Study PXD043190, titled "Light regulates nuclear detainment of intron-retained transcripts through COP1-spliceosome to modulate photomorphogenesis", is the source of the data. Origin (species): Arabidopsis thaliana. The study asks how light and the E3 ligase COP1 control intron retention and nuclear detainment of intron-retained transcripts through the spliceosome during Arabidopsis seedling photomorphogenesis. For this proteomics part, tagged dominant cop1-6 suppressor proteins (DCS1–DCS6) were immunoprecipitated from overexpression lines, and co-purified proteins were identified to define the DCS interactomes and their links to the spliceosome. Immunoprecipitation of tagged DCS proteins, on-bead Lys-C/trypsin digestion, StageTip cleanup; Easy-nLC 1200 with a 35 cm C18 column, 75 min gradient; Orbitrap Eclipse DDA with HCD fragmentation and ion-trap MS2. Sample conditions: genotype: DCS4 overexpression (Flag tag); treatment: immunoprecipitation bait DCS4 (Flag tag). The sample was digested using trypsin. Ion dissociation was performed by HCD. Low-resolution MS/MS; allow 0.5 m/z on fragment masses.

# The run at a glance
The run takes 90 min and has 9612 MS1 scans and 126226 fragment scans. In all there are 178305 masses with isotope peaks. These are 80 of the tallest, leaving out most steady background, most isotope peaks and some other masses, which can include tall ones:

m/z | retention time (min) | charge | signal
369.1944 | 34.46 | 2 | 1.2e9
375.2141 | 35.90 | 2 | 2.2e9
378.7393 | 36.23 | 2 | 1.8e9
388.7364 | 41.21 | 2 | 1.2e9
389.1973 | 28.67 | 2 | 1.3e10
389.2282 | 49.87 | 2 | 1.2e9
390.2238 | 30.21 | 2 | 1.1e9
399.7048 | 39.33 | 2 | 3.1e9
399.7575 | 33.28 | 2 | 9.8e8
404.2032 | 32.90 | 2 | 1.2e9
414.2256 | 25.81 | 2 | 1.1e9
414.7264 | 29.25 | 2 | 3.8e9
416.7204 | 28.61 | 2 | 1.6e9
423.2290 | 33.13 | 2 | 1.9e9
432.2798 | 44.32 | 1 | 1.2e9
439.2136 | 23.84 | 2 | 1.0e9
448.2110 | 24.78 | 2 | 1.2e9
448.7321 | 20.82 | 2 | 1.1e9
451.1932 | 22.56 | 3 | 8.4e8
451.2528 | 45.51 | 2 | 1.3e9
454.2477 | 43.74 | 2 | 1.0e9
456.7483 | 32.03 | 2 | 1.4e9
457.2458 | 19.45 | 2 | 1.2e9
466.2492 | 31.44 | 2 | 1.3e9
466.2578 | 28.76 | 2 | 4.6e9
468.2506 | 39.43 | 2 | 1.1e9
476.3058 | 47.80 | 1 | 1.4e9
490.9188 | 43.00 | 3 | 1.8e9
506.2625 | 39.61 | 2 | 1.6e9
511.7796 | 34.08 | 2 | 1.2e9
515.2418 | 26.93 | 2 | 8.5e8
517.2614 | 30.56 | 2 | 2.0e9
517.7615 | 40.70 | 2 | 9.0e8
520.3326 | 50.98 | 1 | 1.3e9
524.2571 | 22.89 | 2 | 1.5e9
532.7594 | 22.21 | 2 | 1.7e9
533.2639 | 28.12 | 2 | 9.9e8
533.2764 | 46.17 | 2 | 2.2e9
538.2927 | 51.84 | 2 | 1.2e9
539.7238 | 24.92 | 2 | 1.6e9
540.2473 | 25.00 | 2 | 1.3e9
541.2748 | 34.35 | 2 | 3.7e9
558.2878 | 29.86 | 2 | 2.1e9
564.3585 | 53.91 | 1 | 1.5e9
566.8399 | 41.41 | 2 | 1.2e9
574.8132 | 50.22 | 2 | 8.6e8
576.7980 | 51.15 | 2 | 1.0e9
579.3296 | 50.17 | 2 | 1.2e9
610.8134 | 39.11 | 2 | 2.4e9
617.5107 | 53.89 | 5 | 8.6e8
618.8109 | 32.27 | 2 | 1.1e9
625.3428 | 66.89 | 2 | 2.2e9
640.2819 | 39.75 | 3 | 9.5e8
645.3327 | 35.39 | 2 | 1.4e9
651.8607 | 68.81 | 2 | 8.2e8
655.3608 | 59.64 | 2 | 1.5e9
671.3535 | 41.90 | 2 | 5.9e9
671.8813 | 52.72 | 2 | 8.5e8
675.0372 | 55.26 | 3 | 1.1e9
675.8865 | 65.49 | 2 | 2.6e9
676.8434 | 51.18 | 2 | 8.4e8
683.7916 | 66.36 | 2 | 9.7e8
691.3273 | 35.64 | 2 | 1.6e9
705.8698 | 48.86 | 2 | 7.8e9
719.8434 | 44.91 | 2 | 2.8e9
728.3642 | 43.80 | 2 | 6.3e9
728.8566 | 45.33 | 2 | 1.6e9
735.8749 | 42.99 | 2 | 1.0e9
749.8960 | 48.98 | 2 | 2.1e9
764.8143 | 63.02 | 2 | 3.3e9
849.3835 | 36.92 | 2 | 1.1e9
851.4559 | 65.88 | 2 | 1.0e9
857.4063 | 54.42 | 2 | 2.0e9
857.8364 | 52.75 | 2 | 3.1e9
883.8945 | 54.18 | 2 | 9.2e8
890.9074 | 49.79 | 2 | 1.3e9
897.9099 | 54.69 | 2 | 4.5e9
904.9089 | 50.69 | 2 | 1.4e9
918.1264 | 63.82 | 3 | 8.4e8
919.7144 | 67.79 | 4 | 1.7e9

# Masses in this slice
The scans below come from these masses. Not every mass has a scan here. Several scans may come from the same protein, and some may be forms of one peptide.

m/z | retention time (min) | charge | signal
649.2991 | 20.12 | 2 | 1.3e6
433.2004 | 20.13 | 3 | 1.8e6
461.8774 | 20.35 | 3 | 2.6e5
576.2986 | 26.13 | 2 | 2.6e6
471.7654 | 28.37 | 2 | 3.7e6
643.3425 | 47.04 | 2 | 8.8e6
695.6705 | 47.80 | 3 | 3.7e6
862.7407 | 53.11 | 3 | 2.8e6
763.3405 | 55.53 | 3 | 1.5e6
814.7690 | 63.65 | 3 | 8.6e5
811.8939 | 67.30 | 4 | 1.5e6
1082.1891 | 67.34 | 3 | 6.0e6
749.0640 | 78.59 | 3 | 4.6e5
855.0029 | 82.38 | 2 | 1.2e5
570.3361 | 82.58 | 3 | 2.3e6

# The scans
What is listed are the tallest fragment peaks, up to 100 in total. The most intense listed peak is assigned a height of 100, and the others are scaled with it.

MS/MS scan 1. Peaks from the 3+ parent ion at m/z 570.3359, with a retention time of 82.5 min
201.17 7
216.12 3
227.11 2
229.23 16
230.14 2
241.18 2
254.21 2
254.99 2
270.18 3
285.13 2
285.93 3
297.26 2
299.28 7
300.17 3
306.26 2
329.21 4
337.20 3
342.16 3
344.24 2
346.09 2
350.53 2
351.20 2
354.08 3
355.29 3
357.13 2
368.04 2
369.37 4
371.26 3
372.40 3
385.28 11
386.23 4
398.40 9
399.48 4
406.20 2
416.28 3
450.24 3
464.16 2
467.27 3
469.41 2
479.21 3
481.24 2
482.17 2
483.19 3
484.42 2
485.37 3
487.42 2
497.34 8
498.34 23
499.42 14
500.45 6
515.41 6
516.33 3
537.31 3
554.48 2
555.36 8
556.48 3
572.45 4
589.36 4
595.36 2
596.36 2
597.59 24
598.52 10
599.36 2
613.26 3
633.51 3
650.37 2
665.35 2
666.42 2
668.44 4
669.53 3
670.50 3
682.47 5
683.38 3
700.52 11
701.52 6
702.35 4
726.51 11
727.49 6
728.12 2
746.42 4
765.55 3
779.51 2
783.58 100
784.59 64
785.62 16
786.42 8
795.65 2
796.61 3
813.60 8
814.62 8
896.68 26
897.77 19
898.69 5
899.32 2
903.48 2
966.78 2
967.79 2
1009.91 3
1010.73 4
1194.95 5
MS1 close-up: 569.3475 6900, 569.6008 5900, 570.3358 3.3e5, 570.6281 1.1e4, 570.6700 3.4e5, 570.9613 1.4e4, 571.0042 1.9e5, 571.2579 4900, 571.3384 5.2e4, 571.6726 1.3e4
Peak annotations:
* 201.17 = b2
* 229.23 = y2
* 329.21 = b3
* 385.28 = y3
* 398.40 = b4-18 or b8-18^2+
* 416.28 = b4
* 497.34 = b5-18
* 498.34 = y4 or b5-17
* 515.41 = b5
* 572.45 = b6
* 597.59 = y5
* 598.52 = y5 iso1
* 700.52 = b7
* 701.52 = b7 iso1
* 726.51 = y6
* 727.49 = y6 iso1
* 765.55 = y7-18
* 783.58 = y7
* 784.59 = y7 iso1
* 813.60 = b8
* 896.68 = y8
* 897.77 = y8 iso1
* 1194.95 = y11
Sequence: SLQSVGQIIGEVLRPL
ID confidence: 0.99
Source protein: 26S proteasome regulatory subunit 10B homolog A (RPT4A, Q9SEI3) (or a close relative)

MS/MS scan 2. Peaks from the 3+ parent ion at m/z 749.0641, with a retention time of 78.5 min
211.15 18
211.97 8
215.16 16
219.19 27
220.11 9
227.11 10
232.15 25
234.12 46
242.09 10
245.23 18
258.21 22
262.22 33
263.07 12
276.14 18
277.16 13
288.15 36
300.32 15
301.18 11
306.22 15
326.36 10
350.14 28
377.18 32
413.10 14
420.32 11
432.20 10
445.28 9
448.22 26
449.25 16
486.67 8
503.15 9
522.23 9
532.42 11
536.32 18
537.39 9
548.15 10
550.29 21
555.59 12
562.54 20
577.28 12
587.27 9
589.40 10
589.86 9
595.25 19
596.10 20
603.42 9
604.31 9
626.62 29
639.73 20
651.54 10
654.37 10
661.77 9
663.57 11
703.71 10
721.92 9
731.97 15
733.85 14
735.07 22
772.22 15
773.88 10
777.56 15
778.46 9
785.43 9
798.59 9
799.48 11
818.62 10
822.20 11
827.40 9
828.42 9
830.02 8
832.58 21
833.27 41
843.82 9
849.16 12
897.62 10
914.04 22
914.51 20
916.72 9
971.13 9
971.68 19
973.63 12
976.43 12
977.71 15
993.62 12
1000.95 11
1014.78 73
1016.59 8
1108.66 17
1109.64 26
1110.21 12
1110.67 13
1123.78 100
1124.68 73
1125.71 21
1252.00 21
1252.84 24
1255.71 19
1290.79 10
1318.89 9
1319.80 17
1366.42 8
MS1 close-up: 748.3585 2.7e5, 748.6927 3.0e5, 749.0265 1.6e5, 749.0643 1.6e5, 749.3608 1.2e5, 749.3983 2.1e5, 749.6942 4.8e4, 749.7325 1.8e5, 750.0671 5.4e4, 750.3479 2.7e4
Peak annotations:
* 219.19 = b2
* 276.14 = y2
* 288.15 = b3-18
* 306.22 = b3
* 536.32 = y4
* 626.62 = y10^2+
* 651.54 = y5
* 798.59 = y6
* 832.58 = y14^2+
* 897.62 = y7
* 1123.78 = y9
* 1124.68 = y9 iso1
Sequence: AFSLYADLLKPEVFDFIEK
ID confidence: 0.99
Source protein: Vacuolar protein sorting-associated protein 41 homolog (VPS41, P93043)

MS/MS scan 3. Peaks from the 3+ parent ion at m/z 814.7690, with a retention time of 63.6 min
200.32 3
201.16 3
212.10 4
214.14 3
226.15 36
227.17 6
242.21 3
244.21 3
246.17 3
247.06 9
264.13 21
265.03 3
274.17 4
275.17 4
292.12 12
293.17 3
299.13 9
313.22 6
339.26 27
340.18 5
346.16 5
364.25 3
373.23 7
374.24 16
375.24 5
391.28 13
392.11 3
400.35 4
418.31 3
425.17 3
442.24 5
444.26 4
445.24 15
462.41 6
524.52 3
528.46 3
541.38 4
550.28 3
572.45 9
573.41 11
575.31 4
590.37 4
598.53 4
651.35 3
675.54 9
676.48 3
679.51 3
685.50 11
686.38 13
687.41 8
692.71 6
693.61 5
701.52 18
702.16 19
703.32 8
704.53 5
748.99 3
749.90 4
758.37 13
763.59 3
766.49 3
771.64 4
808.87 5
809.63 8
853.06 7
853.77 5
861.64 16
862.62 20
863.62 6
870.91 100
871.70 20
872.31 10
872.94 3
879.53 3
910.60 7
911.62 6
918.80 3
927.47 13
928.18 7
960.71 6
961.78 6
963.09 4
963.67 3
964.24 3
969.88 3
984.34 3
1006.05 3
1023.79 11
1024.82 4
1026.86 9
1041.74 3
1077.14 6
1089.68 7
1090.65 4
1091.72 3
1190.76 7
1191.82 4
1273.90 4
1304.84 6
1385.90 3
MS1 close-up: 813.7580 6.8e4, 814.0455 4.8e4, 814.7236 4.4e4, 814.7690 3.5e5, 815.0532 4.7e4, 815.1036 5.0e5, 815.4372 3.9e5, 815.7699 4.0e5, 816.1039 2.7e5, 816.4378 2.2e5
Peak annotations: no assignments
Sequence: unidentified

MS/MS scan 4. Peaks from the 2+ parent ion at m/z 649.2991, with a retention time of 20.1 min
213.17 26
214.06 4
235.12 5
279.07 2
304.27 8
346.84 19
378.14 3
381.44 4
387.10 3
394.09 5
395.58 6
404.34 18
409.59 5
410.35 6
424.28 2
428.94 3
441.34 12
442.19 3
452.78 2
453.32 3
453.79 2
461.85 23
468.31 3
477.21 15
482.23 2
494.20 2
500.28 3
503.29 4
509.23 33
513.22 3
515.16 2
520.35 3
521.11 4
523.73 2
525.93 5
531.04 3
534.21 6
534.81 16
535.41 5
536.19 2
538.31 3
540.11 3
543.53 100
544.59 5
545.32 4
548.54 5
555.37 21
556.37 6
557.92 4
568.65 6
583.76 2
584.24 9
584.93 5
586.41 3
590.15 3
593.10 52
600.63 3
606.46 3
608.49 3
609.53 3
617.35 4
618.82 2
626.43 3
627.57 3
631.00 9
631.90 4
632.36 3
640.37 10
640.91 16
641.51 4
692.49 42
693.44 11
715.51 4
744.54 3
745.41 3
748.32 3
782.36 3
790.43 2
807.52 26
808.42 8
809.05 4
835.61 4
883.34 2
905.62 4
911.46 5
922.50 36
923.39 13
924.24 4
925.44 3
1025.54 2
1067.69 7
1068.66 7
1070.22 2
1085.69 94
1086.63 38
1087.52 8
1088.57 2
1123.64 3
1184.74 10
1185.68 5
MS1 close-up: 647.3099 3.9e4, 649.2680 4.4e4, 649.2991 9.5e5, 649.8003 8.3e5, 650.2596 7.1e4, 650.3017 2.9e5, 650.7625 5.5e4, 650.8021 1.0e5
Peak annotations:
* 213.17 = b2
* 304.27 = y2
* 346.84 = y5^2+
* 404.34 = y6^2+
* 424.28 = y3-17
* 441.34 = y3
* 442.19 = y3 iso1
* 461.85 = y7^2+
* 538.31 = y4-17
* 543.53 = y8^2+
* 555.37 = y4
* 556.37 = y4 iso1
* 593.10 = y9^2+
* 606.46 = b5
* 640.37 = prec-18^2+
* 692.49 = y5
* 693.44 = y5 iso1
* 790.43 = y6-17
* 807.52 = y6
* 808.42 = y6 iso1
* 922.50 = y7
* 923.39 = y7 iso1
* 1085.69 = y8
* 1086.63 = y8 iso1
* 1123.64 = b9
* 1184.74 = y9
* 1185.68 = y9 iso1
Sequence: IVYDDHNHER
ID confidence: 0.99
Source protein: Cytochrome b-c1 complex subunit Rieske-1, mitochondrial (UCR1-1, Q94JS0) (or a close relative)

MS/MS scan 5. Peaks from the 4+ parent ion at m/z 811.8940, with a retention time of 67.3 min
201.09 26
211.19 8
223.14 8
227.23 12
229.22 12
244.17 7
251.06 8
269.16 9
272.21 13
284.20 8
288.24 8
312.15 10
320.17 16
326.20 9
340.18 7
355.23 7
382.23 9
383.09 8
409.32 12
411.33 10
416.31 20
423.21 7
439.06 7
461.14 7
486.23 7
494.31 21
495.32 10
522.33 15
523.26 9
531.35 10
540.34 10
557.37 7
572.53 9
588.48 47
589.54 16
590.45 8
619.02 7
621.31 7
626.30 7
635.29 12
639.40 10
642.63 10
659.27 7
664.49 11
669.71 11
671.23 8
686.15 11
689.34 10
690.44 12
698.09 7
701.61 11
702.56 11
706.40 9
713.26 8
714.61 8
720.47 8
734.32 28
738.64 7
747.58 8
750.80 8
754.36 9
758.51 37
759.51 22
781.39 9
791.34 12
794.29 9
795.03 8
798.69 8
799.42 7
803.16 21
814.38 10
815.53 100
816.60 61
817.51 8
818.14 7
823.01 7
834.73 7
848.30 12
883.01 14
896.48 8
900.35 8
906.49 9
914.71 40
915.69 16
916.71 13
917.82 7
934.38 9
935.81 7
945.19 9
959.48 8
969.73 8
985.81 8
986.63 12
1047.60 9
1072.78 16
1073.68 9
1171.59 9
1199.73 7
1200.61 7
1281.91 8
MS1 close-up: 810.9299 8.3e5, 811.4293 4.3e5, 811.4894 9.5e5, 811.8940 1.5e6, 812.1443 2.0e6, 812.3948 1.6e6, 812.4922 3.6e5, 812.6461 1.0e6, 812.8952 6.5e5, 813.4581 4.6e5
Peak annotations:
* 211.19 = b2-18
* 229.22 = b2
* 288.24 = y2
* 326.20 = b3-18
* 416.31 = y3
* 423.21 = b4-18
* 522.33 = b5-18
* 531.35 = y4
* 540.34 = b5
* 588.48 = y5
* 589.54 = y5 iso1
* 639.40 = b6
* 701.61 = y6
* 758.51 = y7
* 759.51 = y7 iso1
* 795.03 = y16-18^2+
* 815.53 = y8
* 816.60 = y8 iso1
* 914.71 = y9
* 915.69 = y9 iso1
* 935.81 = y26^3+
* 985.81 = y10
* 1047.60 = b9
* 1072.78 = y11
* 1073.68 = y11 iso1
Sequence: EVDPVVYNMLHEDPGNISYSAVGGLGDQIR
ID confidence: 0.99
Source protein: 26S proteasome regulatory subunit 10B homolog A (RPT4A, Q9SEI3) (or a close relative)

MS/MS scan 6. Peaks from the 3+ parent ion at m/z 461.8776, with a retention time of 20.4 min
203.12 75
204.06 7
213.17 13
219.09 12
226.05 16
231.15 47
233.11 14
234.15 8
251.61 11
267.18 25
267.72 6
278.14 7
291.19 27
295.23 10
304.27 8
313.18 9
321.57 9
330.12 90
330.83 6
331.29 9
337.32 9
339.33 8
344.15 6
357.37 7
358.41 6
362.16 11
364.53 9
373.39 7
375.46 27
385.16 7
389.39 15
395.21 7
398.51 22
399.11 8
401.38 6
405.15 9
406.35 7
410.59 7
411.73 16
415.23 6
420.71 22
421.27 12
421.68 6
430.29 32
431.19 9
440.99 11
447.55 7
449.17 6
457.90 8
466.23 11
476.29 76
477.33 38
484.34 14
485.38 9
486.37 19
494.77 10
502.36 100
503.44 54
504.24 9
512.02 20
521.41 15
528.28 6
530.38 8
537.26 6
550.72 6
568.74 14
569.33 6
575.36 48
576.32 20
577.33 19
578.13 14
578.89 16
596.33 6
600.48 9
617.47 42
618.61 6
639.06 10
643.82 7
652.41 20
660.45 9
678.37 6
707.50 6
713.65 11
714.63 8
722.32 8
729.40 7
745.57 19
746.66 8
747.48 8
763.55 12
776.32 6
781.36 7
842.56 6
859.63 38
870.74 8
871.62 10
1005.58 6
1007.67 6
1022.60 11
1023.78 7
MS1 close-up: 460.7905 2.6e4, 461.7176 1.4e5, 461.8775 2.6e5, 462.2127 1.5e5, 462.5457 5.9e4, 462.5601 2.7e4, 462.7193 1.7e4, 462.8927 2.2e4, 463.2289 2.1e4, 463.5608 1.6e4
Peak annotations:
* 203.12 = a2
* 213.17 = b2-18
* 231.15 = b2
* 291.19 = y3
* 362.16 = b3
* 373.39 = y7^2+
* 375.46 = b6-18^2+
* 405.15 = y4
* 430.29 = y8^2+
* 484.34 = y5-18
* 502.36 = y5
* 512.02 = y9^2+
* 617.47 = y6
* 618.61 = y6 iso1
* 745.57 = y7
* 746.66 = y7 iso1
* 859.63 = y8
* 1022.60 = y9
* 1023.78 = y9 iso1
Sequence: TEMYNKDPNGSK
ID confidence: 0.99
Source protein: Protein CANDIDATE G-PROTEIN COUPLED RECEPTOR 7 (CAND7, F4JY11)

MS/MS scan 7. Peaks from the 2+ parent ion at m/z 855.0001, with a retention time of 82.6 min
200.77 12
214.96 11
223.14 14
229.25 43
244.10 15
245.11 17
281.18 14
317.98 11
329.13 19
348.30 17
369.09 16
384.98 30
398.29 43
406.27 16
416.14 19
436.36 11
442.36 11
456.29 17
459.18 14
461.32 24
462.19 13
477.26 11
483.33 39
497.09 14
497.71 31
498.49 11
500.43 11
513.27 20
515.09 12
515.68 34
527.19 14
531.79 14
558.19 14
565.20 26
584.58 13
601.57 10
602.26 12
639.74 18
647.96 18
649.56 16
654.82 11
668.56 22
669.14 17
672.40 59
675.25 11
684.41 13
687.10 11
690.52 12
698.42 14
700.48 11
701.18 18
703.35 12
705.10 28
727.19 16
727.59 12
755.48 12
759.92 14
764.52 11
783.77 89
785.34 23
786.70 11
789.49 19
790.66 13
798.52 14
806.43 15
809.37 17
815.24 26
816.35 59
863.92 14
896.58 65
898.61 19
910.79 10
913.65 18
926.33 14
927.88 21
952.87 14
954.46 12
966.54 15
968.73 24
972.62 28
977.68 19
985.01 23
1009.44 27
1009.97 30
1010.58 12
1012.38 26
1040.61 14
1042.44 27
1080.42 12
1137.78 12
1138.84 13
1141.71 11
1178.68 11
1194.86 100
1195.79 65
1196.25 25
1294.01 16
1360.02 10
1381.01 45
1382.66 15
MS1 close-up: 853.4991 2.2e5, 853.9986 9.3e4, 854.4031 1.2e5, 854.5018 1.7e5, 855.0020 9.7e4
The same neutral mass as scan 1, at another charge and at about the same time. Recurring here: that scan's b3, b4, b5, b7, y2, y7, y8 and y11.
Peak annotations:
* 229.25 = y2
* 329.13 = b3
* 398.29 = b4-18
* 416.14 = b4
* 515.68 = b5
* 672.40 = a7
* 700.48 = b7
* 783.77 = y7
* 896.58 = y8
* 1009.97 = y9
* 1137.78 = y10
* 1194.86 = y11
* 1195.79 = y11 iso1
* 1294.01 = y12
* 1381.01 = y13
Sequence: SLQSVGQIIGEVLRPL
ID confidence: 0.99
Source protein: 26S proteasome regulatory subunit 10B homolog A (RPT4A, Q9SEI3) (or a close relative)

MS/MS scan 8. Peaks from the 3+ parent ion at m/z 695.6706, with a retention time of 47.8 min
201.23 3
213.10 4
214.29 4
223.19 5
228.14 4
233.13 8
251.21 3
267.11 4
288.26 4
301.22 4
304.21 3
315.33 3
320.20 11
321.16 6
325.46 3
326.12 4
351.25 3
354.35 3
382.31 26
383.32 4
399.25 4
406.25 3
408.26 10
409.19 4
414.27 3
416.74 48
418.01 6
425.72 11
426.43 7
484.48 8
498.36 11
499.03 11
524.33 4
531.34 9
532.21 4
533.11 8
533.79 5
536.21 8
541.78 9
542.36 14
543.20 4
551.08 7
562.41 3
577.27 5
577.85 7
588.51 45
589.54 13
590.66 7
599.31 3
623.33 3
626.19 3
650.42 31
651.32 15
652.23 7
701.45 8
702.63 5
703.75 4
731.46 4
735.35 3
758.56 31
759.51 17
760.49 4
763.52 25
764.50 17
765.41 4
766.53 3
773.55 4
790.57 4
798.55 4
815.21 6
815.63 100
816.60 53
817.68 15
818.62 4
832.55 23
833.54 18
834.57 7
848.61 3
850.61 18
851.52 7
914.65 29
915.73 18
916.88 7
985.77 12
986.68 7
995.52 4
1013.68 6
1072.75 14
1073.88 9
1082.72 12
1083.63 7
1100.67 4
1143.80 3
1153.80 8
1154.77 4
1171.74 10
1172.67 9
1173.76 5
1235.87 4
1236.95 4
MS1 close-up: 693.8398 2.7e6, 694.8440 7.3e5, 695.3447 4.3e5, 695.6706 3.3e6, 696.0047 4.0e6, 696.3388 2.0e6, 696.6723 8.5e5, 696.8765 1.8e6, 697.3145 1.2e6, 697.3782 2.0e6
Compared with scan 5, the neutral mass is about 1159.56 Da lighter. The peaks in common include that scan's y4, y5, y6, y7, y8, y9, y10 and y11.
Peak annotations:
* 354.35 = a3
* 382.31 = b3
* 383.32 = b3 iso1
* 425.72 = b8^2+
* 531.34 = y4
* 532.21 = y4 iso1
* 588.51 = y5
* 589.54 = y5 iso1
* 650.42 = b6
* 651.32 = b6 iso1
* 701.45 = y6
* 758.56 = y7
* 759.51 = y7 iso1
* 763.52 = b7
* 798.55 = y8-17
* 815.63 = y8
* 816.60 = y8 iso1
* 832.55 = b8-18
* 850.61 = b8
* 851.52 = b8 iso1
* 914.65 = y9
* 915.73 = y9 iso1
* 985.77 = y10
* 986.68 = y10 iso1
* 1013.68 = b9
* 1072.75 = y11
* 1073.88 = y11 iso1
* 1100.67 = b10
* 1171.74 = b11
* 1172.67 = b11 iso1
* 1235.87 = y12
Sequence: HEDPGNISYSAVGGLGDQIR
ID confidence: 0.99
Source protein: 26S proteasome regulatory subunit 10B homolog A (RPT4A, Q9SEI3) (or a close relative)

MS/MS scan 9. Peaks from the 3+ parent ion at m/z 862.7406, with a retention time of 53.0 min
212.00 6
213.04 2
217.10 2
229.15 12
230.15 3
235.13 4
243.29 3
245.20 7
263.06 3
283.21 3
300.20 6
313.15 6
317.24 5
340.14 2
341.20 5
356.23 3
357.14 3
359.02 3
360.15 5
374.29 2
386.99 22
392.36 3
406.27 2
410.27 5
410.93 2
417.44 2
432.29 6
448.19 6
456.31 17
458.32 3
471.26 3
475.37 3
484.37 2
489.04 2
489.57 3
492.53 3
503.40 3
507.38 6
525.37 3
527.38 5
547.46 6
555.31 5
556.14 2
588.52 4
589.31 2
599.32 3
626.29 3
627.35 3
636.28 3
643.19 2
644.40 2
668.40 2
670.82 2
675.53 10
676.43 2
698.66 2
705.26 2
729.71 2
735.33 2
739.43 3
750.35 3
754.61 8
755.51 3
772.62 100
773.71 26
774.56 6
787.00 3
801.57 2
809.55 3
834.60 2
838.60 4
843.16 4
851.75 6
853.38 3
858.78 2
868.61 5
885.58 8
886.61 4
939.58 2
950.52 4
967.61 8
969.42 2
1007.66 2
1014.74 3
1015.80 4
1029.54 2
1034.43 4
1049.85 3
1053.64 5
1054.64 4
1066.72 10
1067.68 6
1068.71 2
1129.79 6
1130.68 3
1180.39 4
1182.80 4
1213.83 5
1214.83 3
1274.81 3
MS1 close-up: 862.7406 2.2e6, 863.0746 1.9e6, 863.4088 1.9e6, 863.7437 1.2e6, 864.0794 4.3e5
Peak annotations:
* 229.15 = b2
* 386.99 = y8^2+
* 588.52 = y6
* 675.53 = y7
* 676.43 = y7 iso1
* 772.62 = y8
* 773.71 = y8 iso1
* 885.58 = y9
* 886.61 = y9 iso1
* 967.61 = b9
* 1014.74 = y10
* 1066.72 = b10
* 1067.68 = b10 iso1
* 1129.79 = y11
* 1130.68 = y11 iso1
* 1213.83 = b11
* 1214.83 = b11 iso1
Sequence: NNAGYPHNVVFDEDEIPSGVDVAK
ID confidence: 0.99
Source protein: Plastocyanin major isoform, chloroplastic (DRT112, P42699)

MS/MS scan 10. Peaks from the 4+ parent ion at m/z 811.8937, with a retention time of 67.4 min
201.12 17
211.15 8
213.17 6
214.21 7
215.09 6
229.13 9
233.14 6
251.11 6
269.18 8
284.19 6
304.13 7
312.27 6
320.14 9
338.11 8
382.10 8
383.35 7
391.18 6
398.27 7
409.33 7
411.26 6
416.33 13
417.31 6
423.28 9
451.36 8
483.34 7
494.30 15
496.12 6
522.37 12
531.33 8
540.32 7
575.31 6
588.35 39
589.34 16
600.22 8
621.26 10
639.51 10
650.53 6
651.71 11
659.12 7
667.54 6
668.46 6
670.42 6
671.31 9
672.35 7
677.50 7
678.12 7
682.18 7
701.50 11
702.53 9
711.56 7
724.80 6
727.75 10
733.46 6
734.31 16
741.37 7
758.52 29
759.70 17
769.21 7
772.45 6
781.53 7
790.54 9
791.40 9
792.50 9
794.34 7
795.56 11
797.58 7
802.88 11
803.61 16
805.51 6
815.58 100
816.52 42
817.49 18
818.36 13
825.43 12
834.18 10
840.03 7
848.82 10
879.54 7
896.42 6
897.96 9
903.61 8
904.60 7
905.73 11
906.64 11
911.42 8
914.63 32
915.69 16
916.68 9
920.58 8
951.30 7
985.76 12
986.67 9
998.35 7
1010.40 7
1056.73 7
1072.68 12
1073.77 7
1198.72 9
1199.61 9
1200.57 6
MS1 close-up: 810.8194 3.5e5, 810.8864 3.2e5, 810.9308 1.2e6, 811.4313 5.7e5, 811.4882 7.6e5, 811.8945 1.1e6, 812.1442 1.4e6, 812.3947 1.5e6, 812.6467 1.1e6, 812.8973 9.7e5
Same precursor as scan 5 and at about the same time. Shared peaks include scan 5's y4, y5, y6, y7, y8, y9, y10 and y11.
Peak annotations:
* 201.12 = a2
* 229.13 = b2
* 416.33 = y3
* 423.28 = b4-18
* 522.37 = b5-18
* 531.33 = y4
* 540.32 = b5
* 588.35 = y5
* 589.34 = y5 iso1
* 639.51 = b6
* 701.50 = y6
* 758.52 = y7
* 759.70 = y7 iso1
* 797.58 = y8-18
* 815.58 = y8
* 816.52 = y8 iso1
* 848.82 = b15^2+
* 905.73 = b16^2+
* 914.63 = y9
* 915.69 = y9 iso1
* 985.76 = y10
* 986.67 = y10 iso1
* 1072.68 = y11
* 1073.77 = y11 iso1
Sequence: EVDPVVYNMLHEDPGNISYSAVGGLGDQIR
ID confidence: 0.99
Source protein: 26S proteasome regulatory subunit 10B homolog A (RPT4A, Q9SEI3) (or a close relative)

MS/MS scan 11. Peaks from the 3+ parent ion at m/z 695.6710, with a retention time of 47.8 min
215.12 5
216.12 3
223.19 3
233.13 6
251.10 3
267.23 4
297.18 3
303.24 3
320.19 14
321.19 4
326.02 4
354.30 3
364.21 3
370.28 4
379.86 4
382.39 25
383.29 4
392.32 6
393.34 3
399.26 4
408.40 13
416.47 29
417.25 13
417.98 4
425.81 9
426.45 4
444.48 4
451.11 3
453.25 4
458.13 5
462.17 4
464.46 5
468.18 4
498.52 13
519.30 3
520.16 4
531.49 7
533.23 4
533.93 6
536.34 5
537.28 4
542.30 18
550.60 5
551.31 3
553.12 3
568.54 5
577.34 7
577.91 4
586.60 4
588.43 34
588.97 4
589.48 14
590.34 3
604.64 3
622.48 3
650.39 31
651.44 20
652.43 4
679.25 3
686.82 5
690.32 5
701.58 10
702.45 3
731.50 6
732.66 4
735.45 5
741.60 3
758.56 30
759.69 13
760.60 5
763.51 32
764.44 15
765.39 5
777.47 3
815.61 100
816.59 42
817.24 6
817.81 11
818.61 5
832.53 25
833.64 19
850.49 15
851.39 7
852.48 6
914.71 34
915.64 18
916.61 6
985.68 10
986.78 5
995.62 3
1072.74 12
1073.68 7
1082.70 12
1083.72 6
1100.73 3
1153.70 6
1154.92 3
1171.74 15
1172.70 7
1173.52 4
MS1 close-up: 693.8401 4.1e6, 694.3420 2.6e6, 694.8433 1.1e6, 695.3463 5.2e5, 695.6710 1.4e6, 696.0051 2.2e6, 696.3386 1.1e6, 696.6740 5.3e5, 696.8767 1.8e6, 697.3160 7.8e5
The same precursor as scan 8 and at about the same time. Recurring here: that scan's y4, y5, y6, y7, y8, y9, y10 and y11.
Peak annotations:
* 267.23 = b2
* 354.30 = a3
* 382.39 = b3 or b7^2+
* 408.40 = y8^2+
* 416.47 = y3
* 425.81 = b8^2+
* 531.49 = y4
* 536.34 = b5
* 588.43 = y5
* 650.39 = b6
* 701.58 = y6
* 702.45 = y6 iso1
* 758.56 = y7
* 759.69 = y7 iso1
* 763.51 = b7
* 764.44 = b7 iso1
* 815.61 = y8
* 816.59 = y8 iso1
* 832.53 = b8-18
* 850.49 = b8
* 851.39 = b8 iso1
* 914.71 = y9
* 915.64 = y9 iso1
* 985.68 = y10
* 986.78 = y10 iso1
* 995.62 = b9-18
* 1072.74 = y11
* 1073.68 = y11 iso1
* 1082.70 = b10-18
* 1083.72 = b10-18 iso1
* 1171.74 = b11
* 1172.70 = b11 iso1
Sequence: HEDPGNISYSAVGGLGDQIR
ID confidence: 0.99
Source protein: 26S proteasome regulatory subunit 10B homolog A (RPT4A, Q9SEI3) (or a close relative)

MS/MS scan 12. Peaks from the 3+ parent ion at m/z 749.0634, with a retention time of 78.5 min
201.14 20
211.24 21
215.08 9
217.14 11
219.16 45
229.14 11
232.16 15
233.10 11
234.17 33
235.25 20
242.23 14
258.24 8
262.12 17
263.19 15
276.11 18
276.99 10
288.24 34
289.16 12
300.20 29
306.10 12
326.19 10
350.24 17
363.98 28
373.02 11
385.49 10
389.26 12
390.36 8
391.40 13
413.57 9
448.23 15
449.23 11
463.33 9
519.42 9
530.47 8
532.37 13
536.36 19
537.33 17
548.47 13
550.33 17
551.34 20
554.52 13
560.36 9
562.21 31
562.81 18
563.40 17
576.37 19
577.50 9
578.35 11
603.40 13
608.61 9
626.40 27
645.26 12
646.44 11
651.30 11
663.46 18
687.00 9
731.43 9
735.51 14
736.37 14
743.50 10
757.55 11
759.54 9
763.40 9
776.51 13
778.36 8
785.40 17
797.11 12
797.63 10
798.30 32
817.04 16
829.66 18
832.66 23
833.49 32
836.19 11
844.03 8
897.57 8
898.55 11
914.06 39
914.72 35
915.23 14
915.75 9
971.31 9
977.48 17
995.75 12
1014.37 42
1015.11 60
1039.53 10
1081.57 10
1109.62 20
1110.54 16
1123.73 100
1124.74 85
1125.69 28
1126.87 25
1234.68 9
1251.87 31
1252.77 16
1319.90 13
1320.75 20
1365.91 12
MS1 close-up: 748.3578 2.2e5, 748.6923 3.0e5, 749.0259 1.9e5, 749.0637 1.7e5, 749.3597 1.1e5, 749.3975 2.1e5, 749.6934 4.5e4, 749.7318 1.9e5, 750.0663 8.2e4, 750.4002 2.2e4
Same precursor as scan 2 and at about the same time. The peaks in common include scan 2's b3, y2, y4, y5, y7, y9, y10^2+ and y14^2+.
Peak annotations:
* 201.14 = b2-18
* 219.16 = b2
* 258.24 = y2-18
* 276.11 = y2
* 288.24 = b3-18
* 306.10 = b3
* 389.26 = y3
* 536.36 = y4
* 562.21 = b10^2+ or y9^2+
* 626.40 = y10^2+
* 651.30 = y5
* 797.11 = y13^2+
* 798.30 = b14^2+ or y6
* 832.66 = y14^2+
* 897.57 = y7
* 914.06 = y15^2+
* 1014.37 = y17^2+
* 1123.73 = y9
* 1124.74 = y9 iso1
* 1251.87 = y10
* 1252.77 = y10 iso1
Sequence: AFSLYADLLKPEVFDFIEK
ID confidence: 0.99
Source protein: Vacuolar protein sorting-associated protein 41 homolog (VPS41, P93043)

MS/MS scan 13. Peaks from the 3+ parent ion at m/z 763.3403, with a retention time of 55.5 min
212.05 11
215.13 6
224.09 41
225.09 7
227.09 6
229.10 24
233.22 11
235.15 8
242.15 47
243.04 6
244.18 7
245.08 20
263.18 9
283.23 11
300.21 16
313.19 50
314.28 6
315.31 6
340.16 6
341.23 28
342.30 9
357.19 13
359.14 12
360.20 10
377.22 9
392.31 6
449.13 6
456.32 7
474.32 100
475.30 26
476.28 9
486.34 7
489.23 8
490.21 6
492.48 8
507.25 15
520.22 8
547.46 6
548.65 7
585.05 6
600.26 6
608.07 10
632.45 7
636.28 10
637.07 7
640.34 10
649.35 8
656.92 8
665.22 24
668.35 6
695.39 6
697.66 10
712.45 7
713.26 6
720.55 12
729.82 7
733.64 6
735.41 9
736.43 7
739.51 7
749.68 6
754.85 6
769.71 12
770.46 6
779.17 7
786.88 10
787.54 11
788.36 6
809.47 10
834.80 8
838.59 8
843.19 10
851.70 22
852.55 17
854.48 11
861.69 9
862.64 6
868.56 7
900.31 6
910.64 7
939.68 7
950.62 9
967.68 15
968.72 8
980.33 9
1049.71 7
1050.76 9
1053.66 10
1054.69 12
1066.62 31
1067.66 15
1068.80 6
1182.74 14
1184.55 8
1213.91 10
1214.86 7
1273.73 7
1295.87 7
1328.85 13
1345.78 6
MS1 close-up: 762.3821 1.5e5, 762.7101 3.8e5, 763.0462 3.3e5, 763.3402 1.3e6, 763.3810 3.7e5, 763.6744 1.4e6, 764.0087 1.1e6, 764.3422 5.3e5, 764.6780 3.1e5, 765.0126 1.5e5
Against scan 9, this peptide measures about 298.20 Da lighter. The peaks in common include scan 9's b2, b9 and b10. Moved by the same mass: that scan's y7 to 377.22 (y4 here), y8 to 474.32 (y5 here).
Peak annotations:
* 215.13 = y2-18
* 229.10 = b2
* 233.22 = y2
* 283.23 = b3-17
* 300.21 = b3
* 357.19 = b4
* 377.22 = y4
* 456.32 = y5-18
* 474.32 = y5
* 475.30 = y5 iso1
* 520.22 = b5
* 665.22 = b12^2+
* 720.55 = b13-18^2+
* 786.88 = b14^2+
* 851.70 = b15^2+
* 868.56 = b8
* 967.68 = b9
* 968.72 = b9 iso1
* 1066.62 = b10
* 1067.66 = b10 iso1
Sequence: NNAGYPHNVVFDEDEIPSGVD
ID confidence: 0.99
Source protein: Plastocyanin major isoform, chloroplastic (DRT112, P42699)

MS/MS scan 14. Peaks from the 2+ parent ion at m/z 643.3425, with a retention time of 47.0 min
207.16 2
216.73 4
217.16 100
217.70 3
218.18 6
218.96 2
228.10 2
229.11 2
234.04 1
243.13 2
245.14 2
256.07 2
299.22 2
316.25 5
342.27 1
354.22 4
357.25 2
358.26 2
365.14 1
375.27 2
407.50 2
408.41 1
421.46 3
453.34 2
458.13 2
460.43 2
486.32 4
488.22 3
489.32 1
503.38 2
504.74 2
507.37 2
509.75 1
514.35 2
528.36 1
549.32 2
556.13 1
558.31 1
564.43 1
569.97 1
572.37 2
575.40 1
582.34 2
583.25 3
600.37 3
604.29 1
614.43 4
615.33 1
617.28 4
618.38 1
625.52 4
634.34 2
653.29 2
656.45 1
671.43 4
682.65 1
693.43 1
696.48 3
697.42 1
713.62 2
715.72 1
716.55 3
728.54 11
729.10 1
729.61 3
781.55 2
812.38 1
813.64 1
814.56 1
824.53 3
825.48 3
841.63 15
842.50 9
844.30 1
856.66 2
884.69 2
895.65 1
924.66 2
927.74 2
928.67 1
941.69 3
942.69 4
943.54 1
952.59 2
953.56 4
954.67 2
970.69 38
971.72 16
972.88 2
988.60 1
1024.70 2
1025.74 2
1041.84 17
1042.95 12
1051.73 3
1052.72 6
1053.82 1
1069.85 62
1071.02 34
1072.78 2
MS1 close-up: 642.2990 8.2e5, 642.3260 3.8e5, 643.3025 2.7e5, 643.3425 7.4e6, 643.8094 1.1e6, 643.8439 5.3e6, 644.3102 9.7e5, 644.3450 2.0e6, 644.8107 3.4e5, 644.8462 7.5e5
Peak annotations:
* 217.16 = y2
* 316.25 = y3
* 354.22 = b4
* 614.43 = b6
* 615.33 = b6 iso1
* 728.54 = b7
* 824.53 = b8-17
* 841.63 = b8
* 842.50 = b8 iso1
* 953.56 = b9-17
* 954.67 = b9-17 iso1
* 970.69 = b9
* 971.72 = b9 iso1
* 1051.73 = b10-18
* 1052.72 = b10-17
* 1053.82 = b10-17 iso1
* 1069.85 = b10
* 1071.02 = b10 iso1
Sequence: KGPAPYNLEVPT
ID confidence: 0.98
Source protein: Cytochrome b-c1 complex subunit Rieske-1, mitochondrial (UCR1-1, Q94JS0) (or a close relative)

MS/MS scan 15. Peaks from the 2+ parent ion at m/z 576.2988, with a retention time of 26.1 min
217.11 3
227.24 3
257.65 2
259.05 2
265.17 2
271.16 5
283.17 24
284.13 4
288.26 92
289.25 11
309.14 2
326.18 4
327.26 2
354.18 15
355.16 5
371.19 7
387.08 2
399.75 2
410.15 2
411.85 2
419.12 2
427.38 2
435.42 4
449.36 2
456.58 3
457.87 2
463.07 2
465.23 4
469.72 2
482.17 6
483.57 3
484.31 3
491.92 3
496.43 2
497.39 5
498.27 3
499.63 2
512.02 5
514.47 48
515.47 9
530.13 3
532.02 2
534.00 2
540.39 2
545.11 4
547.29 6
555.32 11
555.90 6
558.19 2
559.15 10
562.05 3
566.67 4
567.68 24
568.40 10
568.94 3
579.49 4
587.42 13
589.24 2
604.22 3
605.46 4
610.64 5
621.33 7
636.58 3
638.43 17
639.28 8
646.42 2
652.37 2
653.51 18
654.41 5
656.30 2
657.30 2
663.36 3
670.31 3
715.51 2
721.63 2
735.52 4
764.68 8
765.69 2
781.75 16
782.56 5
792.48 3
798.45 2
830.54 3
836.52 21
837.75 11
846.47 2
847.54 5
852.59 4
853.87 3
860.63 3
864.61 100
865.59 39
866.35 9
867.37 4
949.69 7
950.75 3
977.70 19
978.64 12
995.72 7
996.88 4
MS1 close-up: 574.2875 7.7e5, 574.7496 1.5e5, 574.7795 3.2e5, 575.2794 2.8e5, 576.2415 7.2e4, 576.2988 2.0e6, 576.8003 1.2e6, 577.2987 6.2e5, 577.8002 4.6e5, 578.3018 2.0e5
Peak annotations:
* 265.17 = b3-18
* 283.17 = b3
* 288.26 = y2
* 354.18 = b4
* 355.16 = b4 iso1
* 482.17 = b5
* 496.43 = y4-18
* 514.47 = y4
* 515.47 = y4 iso1
* 567.68 = prec-18^2+
* 638.43 = b6
* 639.28 = b6 iso1
* 653.51 = y5-17
* 654.41 = y5-17 iso1
* 735.52 = b7
* 836.52 = a8
* 846.47 = b8-18
* 847.54 = b8-17
* 852.59 = y7-17
* 864.61 = b8
* 865.59 = b8 iso1
* 977.70 = b9
* 978.64 = b9 iso1
Sequence: (-17.03)-QGNAQRPEIR
ID confidence: 0.99
Source protein: Vacuolar protein sorting-associated protein 41 homolog (VPS41, P93043)

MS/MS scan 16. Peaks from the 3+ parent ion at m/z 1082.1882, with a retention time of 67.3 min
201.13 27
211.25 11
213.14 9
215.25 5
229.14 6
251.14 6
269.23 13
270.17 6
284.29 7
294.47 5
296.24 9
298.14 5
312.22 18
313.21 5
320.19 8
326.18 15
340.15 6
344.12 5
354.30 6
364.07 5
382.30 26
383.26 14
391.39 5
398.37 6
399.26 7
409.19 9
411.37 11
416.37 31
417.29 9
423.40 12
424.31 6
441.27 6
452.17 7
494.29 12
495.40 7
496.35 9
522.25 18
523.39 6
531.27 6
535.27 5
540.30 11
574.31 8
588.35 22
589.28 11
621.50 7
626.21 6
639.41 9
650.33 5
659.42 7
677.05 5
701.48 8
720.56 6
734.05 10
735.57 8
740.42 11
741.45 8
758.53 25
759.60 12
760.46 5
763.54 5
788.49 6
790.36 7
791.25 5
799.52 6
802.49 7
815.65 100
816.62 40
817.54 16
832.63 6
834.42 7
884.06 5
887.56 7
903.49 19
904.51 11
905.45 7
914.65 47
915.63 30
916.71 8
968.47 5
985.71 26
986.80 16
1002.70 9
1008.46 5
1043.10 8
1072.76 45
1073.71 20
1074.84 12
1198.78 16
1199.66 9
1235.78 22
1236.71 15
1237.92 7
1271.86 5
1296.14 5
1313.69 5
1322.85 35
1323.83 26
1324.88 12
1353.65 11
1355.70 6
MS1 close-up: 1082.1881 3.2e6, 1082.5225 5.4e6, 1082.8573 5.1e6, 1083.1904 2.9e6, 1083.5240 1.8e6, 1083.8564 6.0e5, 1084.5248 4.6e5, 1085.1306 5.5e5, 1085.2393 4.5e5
Same neutral mass as scan 10, in a different charge state and at about the same time. Recurring here: that scan's y3, y5, y6, y7, y8, y9, y10 and y11.
Peak annotations:
* 211.25 = b2-18
* 326.18 = b3-18
* 398.37 = y3-18
* 416.37 = y3
* 417.29 = y3 iso1
* 423.40 = b4-18
* 441.27 = b4
* 540.30 = b5
* 588.35 = y5
* 589.28 = y5 iso1
* 621.50 = b6-18
* 639.41 = b6
* 701.48 = y6
* 758.53 = y7
* 759.60 = y7 iso1
* 802.49 = b7
* 815.65 = y8
* 816.62 = y8 iso1
* 914.65 = y9
* 915.63 = y9 iso1
* 985.71 = y10
* 986.80 = y10 iso1
* 1043.10 = y20^2+
* 1072.76 = y11
* 1073.71 = y11 iso1
* 1235.78 = y12
* 1236.71 = y12 iso1
* 1322.85 = y13
* 1323.83 = y13 iso1
* 1353.65 = y25^2+
Sequence: EVDPVVYNMLHEDPGNISYSAVGGLGDQIR
ID confidence: 0.99
Source protein: 26S proteasome regulatory subunit 10B homolog A (RPT4A, Q9SEI3) (or a close relative)

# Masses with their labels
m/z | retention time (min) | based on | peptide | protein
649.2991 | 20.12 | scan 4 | IVYDDHNHER | UCR1-1 (or a close relative)
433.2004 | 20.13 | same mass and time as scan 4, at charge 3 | IVYDDHNHER | UCR1-1 (or a close relative)
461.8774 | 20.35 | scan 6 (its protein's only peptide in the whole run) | TEMYNKDPNGSK | CAND7 (rests on one peptide)
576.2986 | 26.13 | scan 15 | (-17.03)-QGNAQRPEIR | VPS41
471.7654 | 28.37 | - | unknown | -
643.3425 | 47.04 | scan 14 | KGPAPYNLEVPT | UCR1-1 (or a close relative)
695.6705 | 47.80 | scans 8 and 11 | HEDPGNISYSAVGGLGDQIR | RPT4A (or a close relative)
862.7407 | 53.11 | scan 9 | NNAGYPHNVVFDEDEIPSGVDVAK | DRT112
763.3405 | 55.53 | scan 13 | NNAGYPHNVVFDEDEIPSGVD | DRT112
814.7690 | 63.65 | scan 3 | unknown | -
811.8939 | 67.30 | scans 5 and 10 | EVDPVVYNMLHEDPGNISYSAVGGLGDQIR | RPT4A (or a close relative)
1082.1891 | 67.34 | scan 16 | EVDPVVYNMLHEDPGNISYSAVGGLGDQIR | RPT4A (or a close relative)
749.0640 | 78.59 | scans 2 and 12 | AFSLYADLLKPEVFDFIEK | VPS41
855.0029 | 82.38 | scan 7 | SLQSVGQIIGEVLRPL | RPT4A (or a close relative)
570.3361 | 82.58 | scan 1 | SLQSVGQIIGEVLRPL | RPT4A (or a close relative)

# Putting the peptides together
- Scans 1, 5, 7, 8, 10, 11 and 16: 3 peptides of 26S proteasome regulatory subunit 10B homolog A (RPT4A, Q9SEI3). These scans cover residues 55-70 and 120-149 of its 399 residues. Each could also come from a close relative.
- Scans 2, 12 and 15: 2 peptides of Vacuolar protein sorting-associated protein 41 homolog (VPS41, P93043). These scans cover residues 327-336 and 569-587 of its 980 residues.
- Scans 4 and 14: 2 peptides of Cytochrome b-c1 complex subunit Rieske-1, mitochondrial (UCR1-1, Q94JS0). These scans cover residues 91-100 and 249-260 of its 272 residues. Each could also come from a close relative.
- Scans 9 and 13: 2 peptides of Plastocyanin major isoform, chloroplastic (DRT112, P42699). These scans cover residues 99-122 of its 167 residues.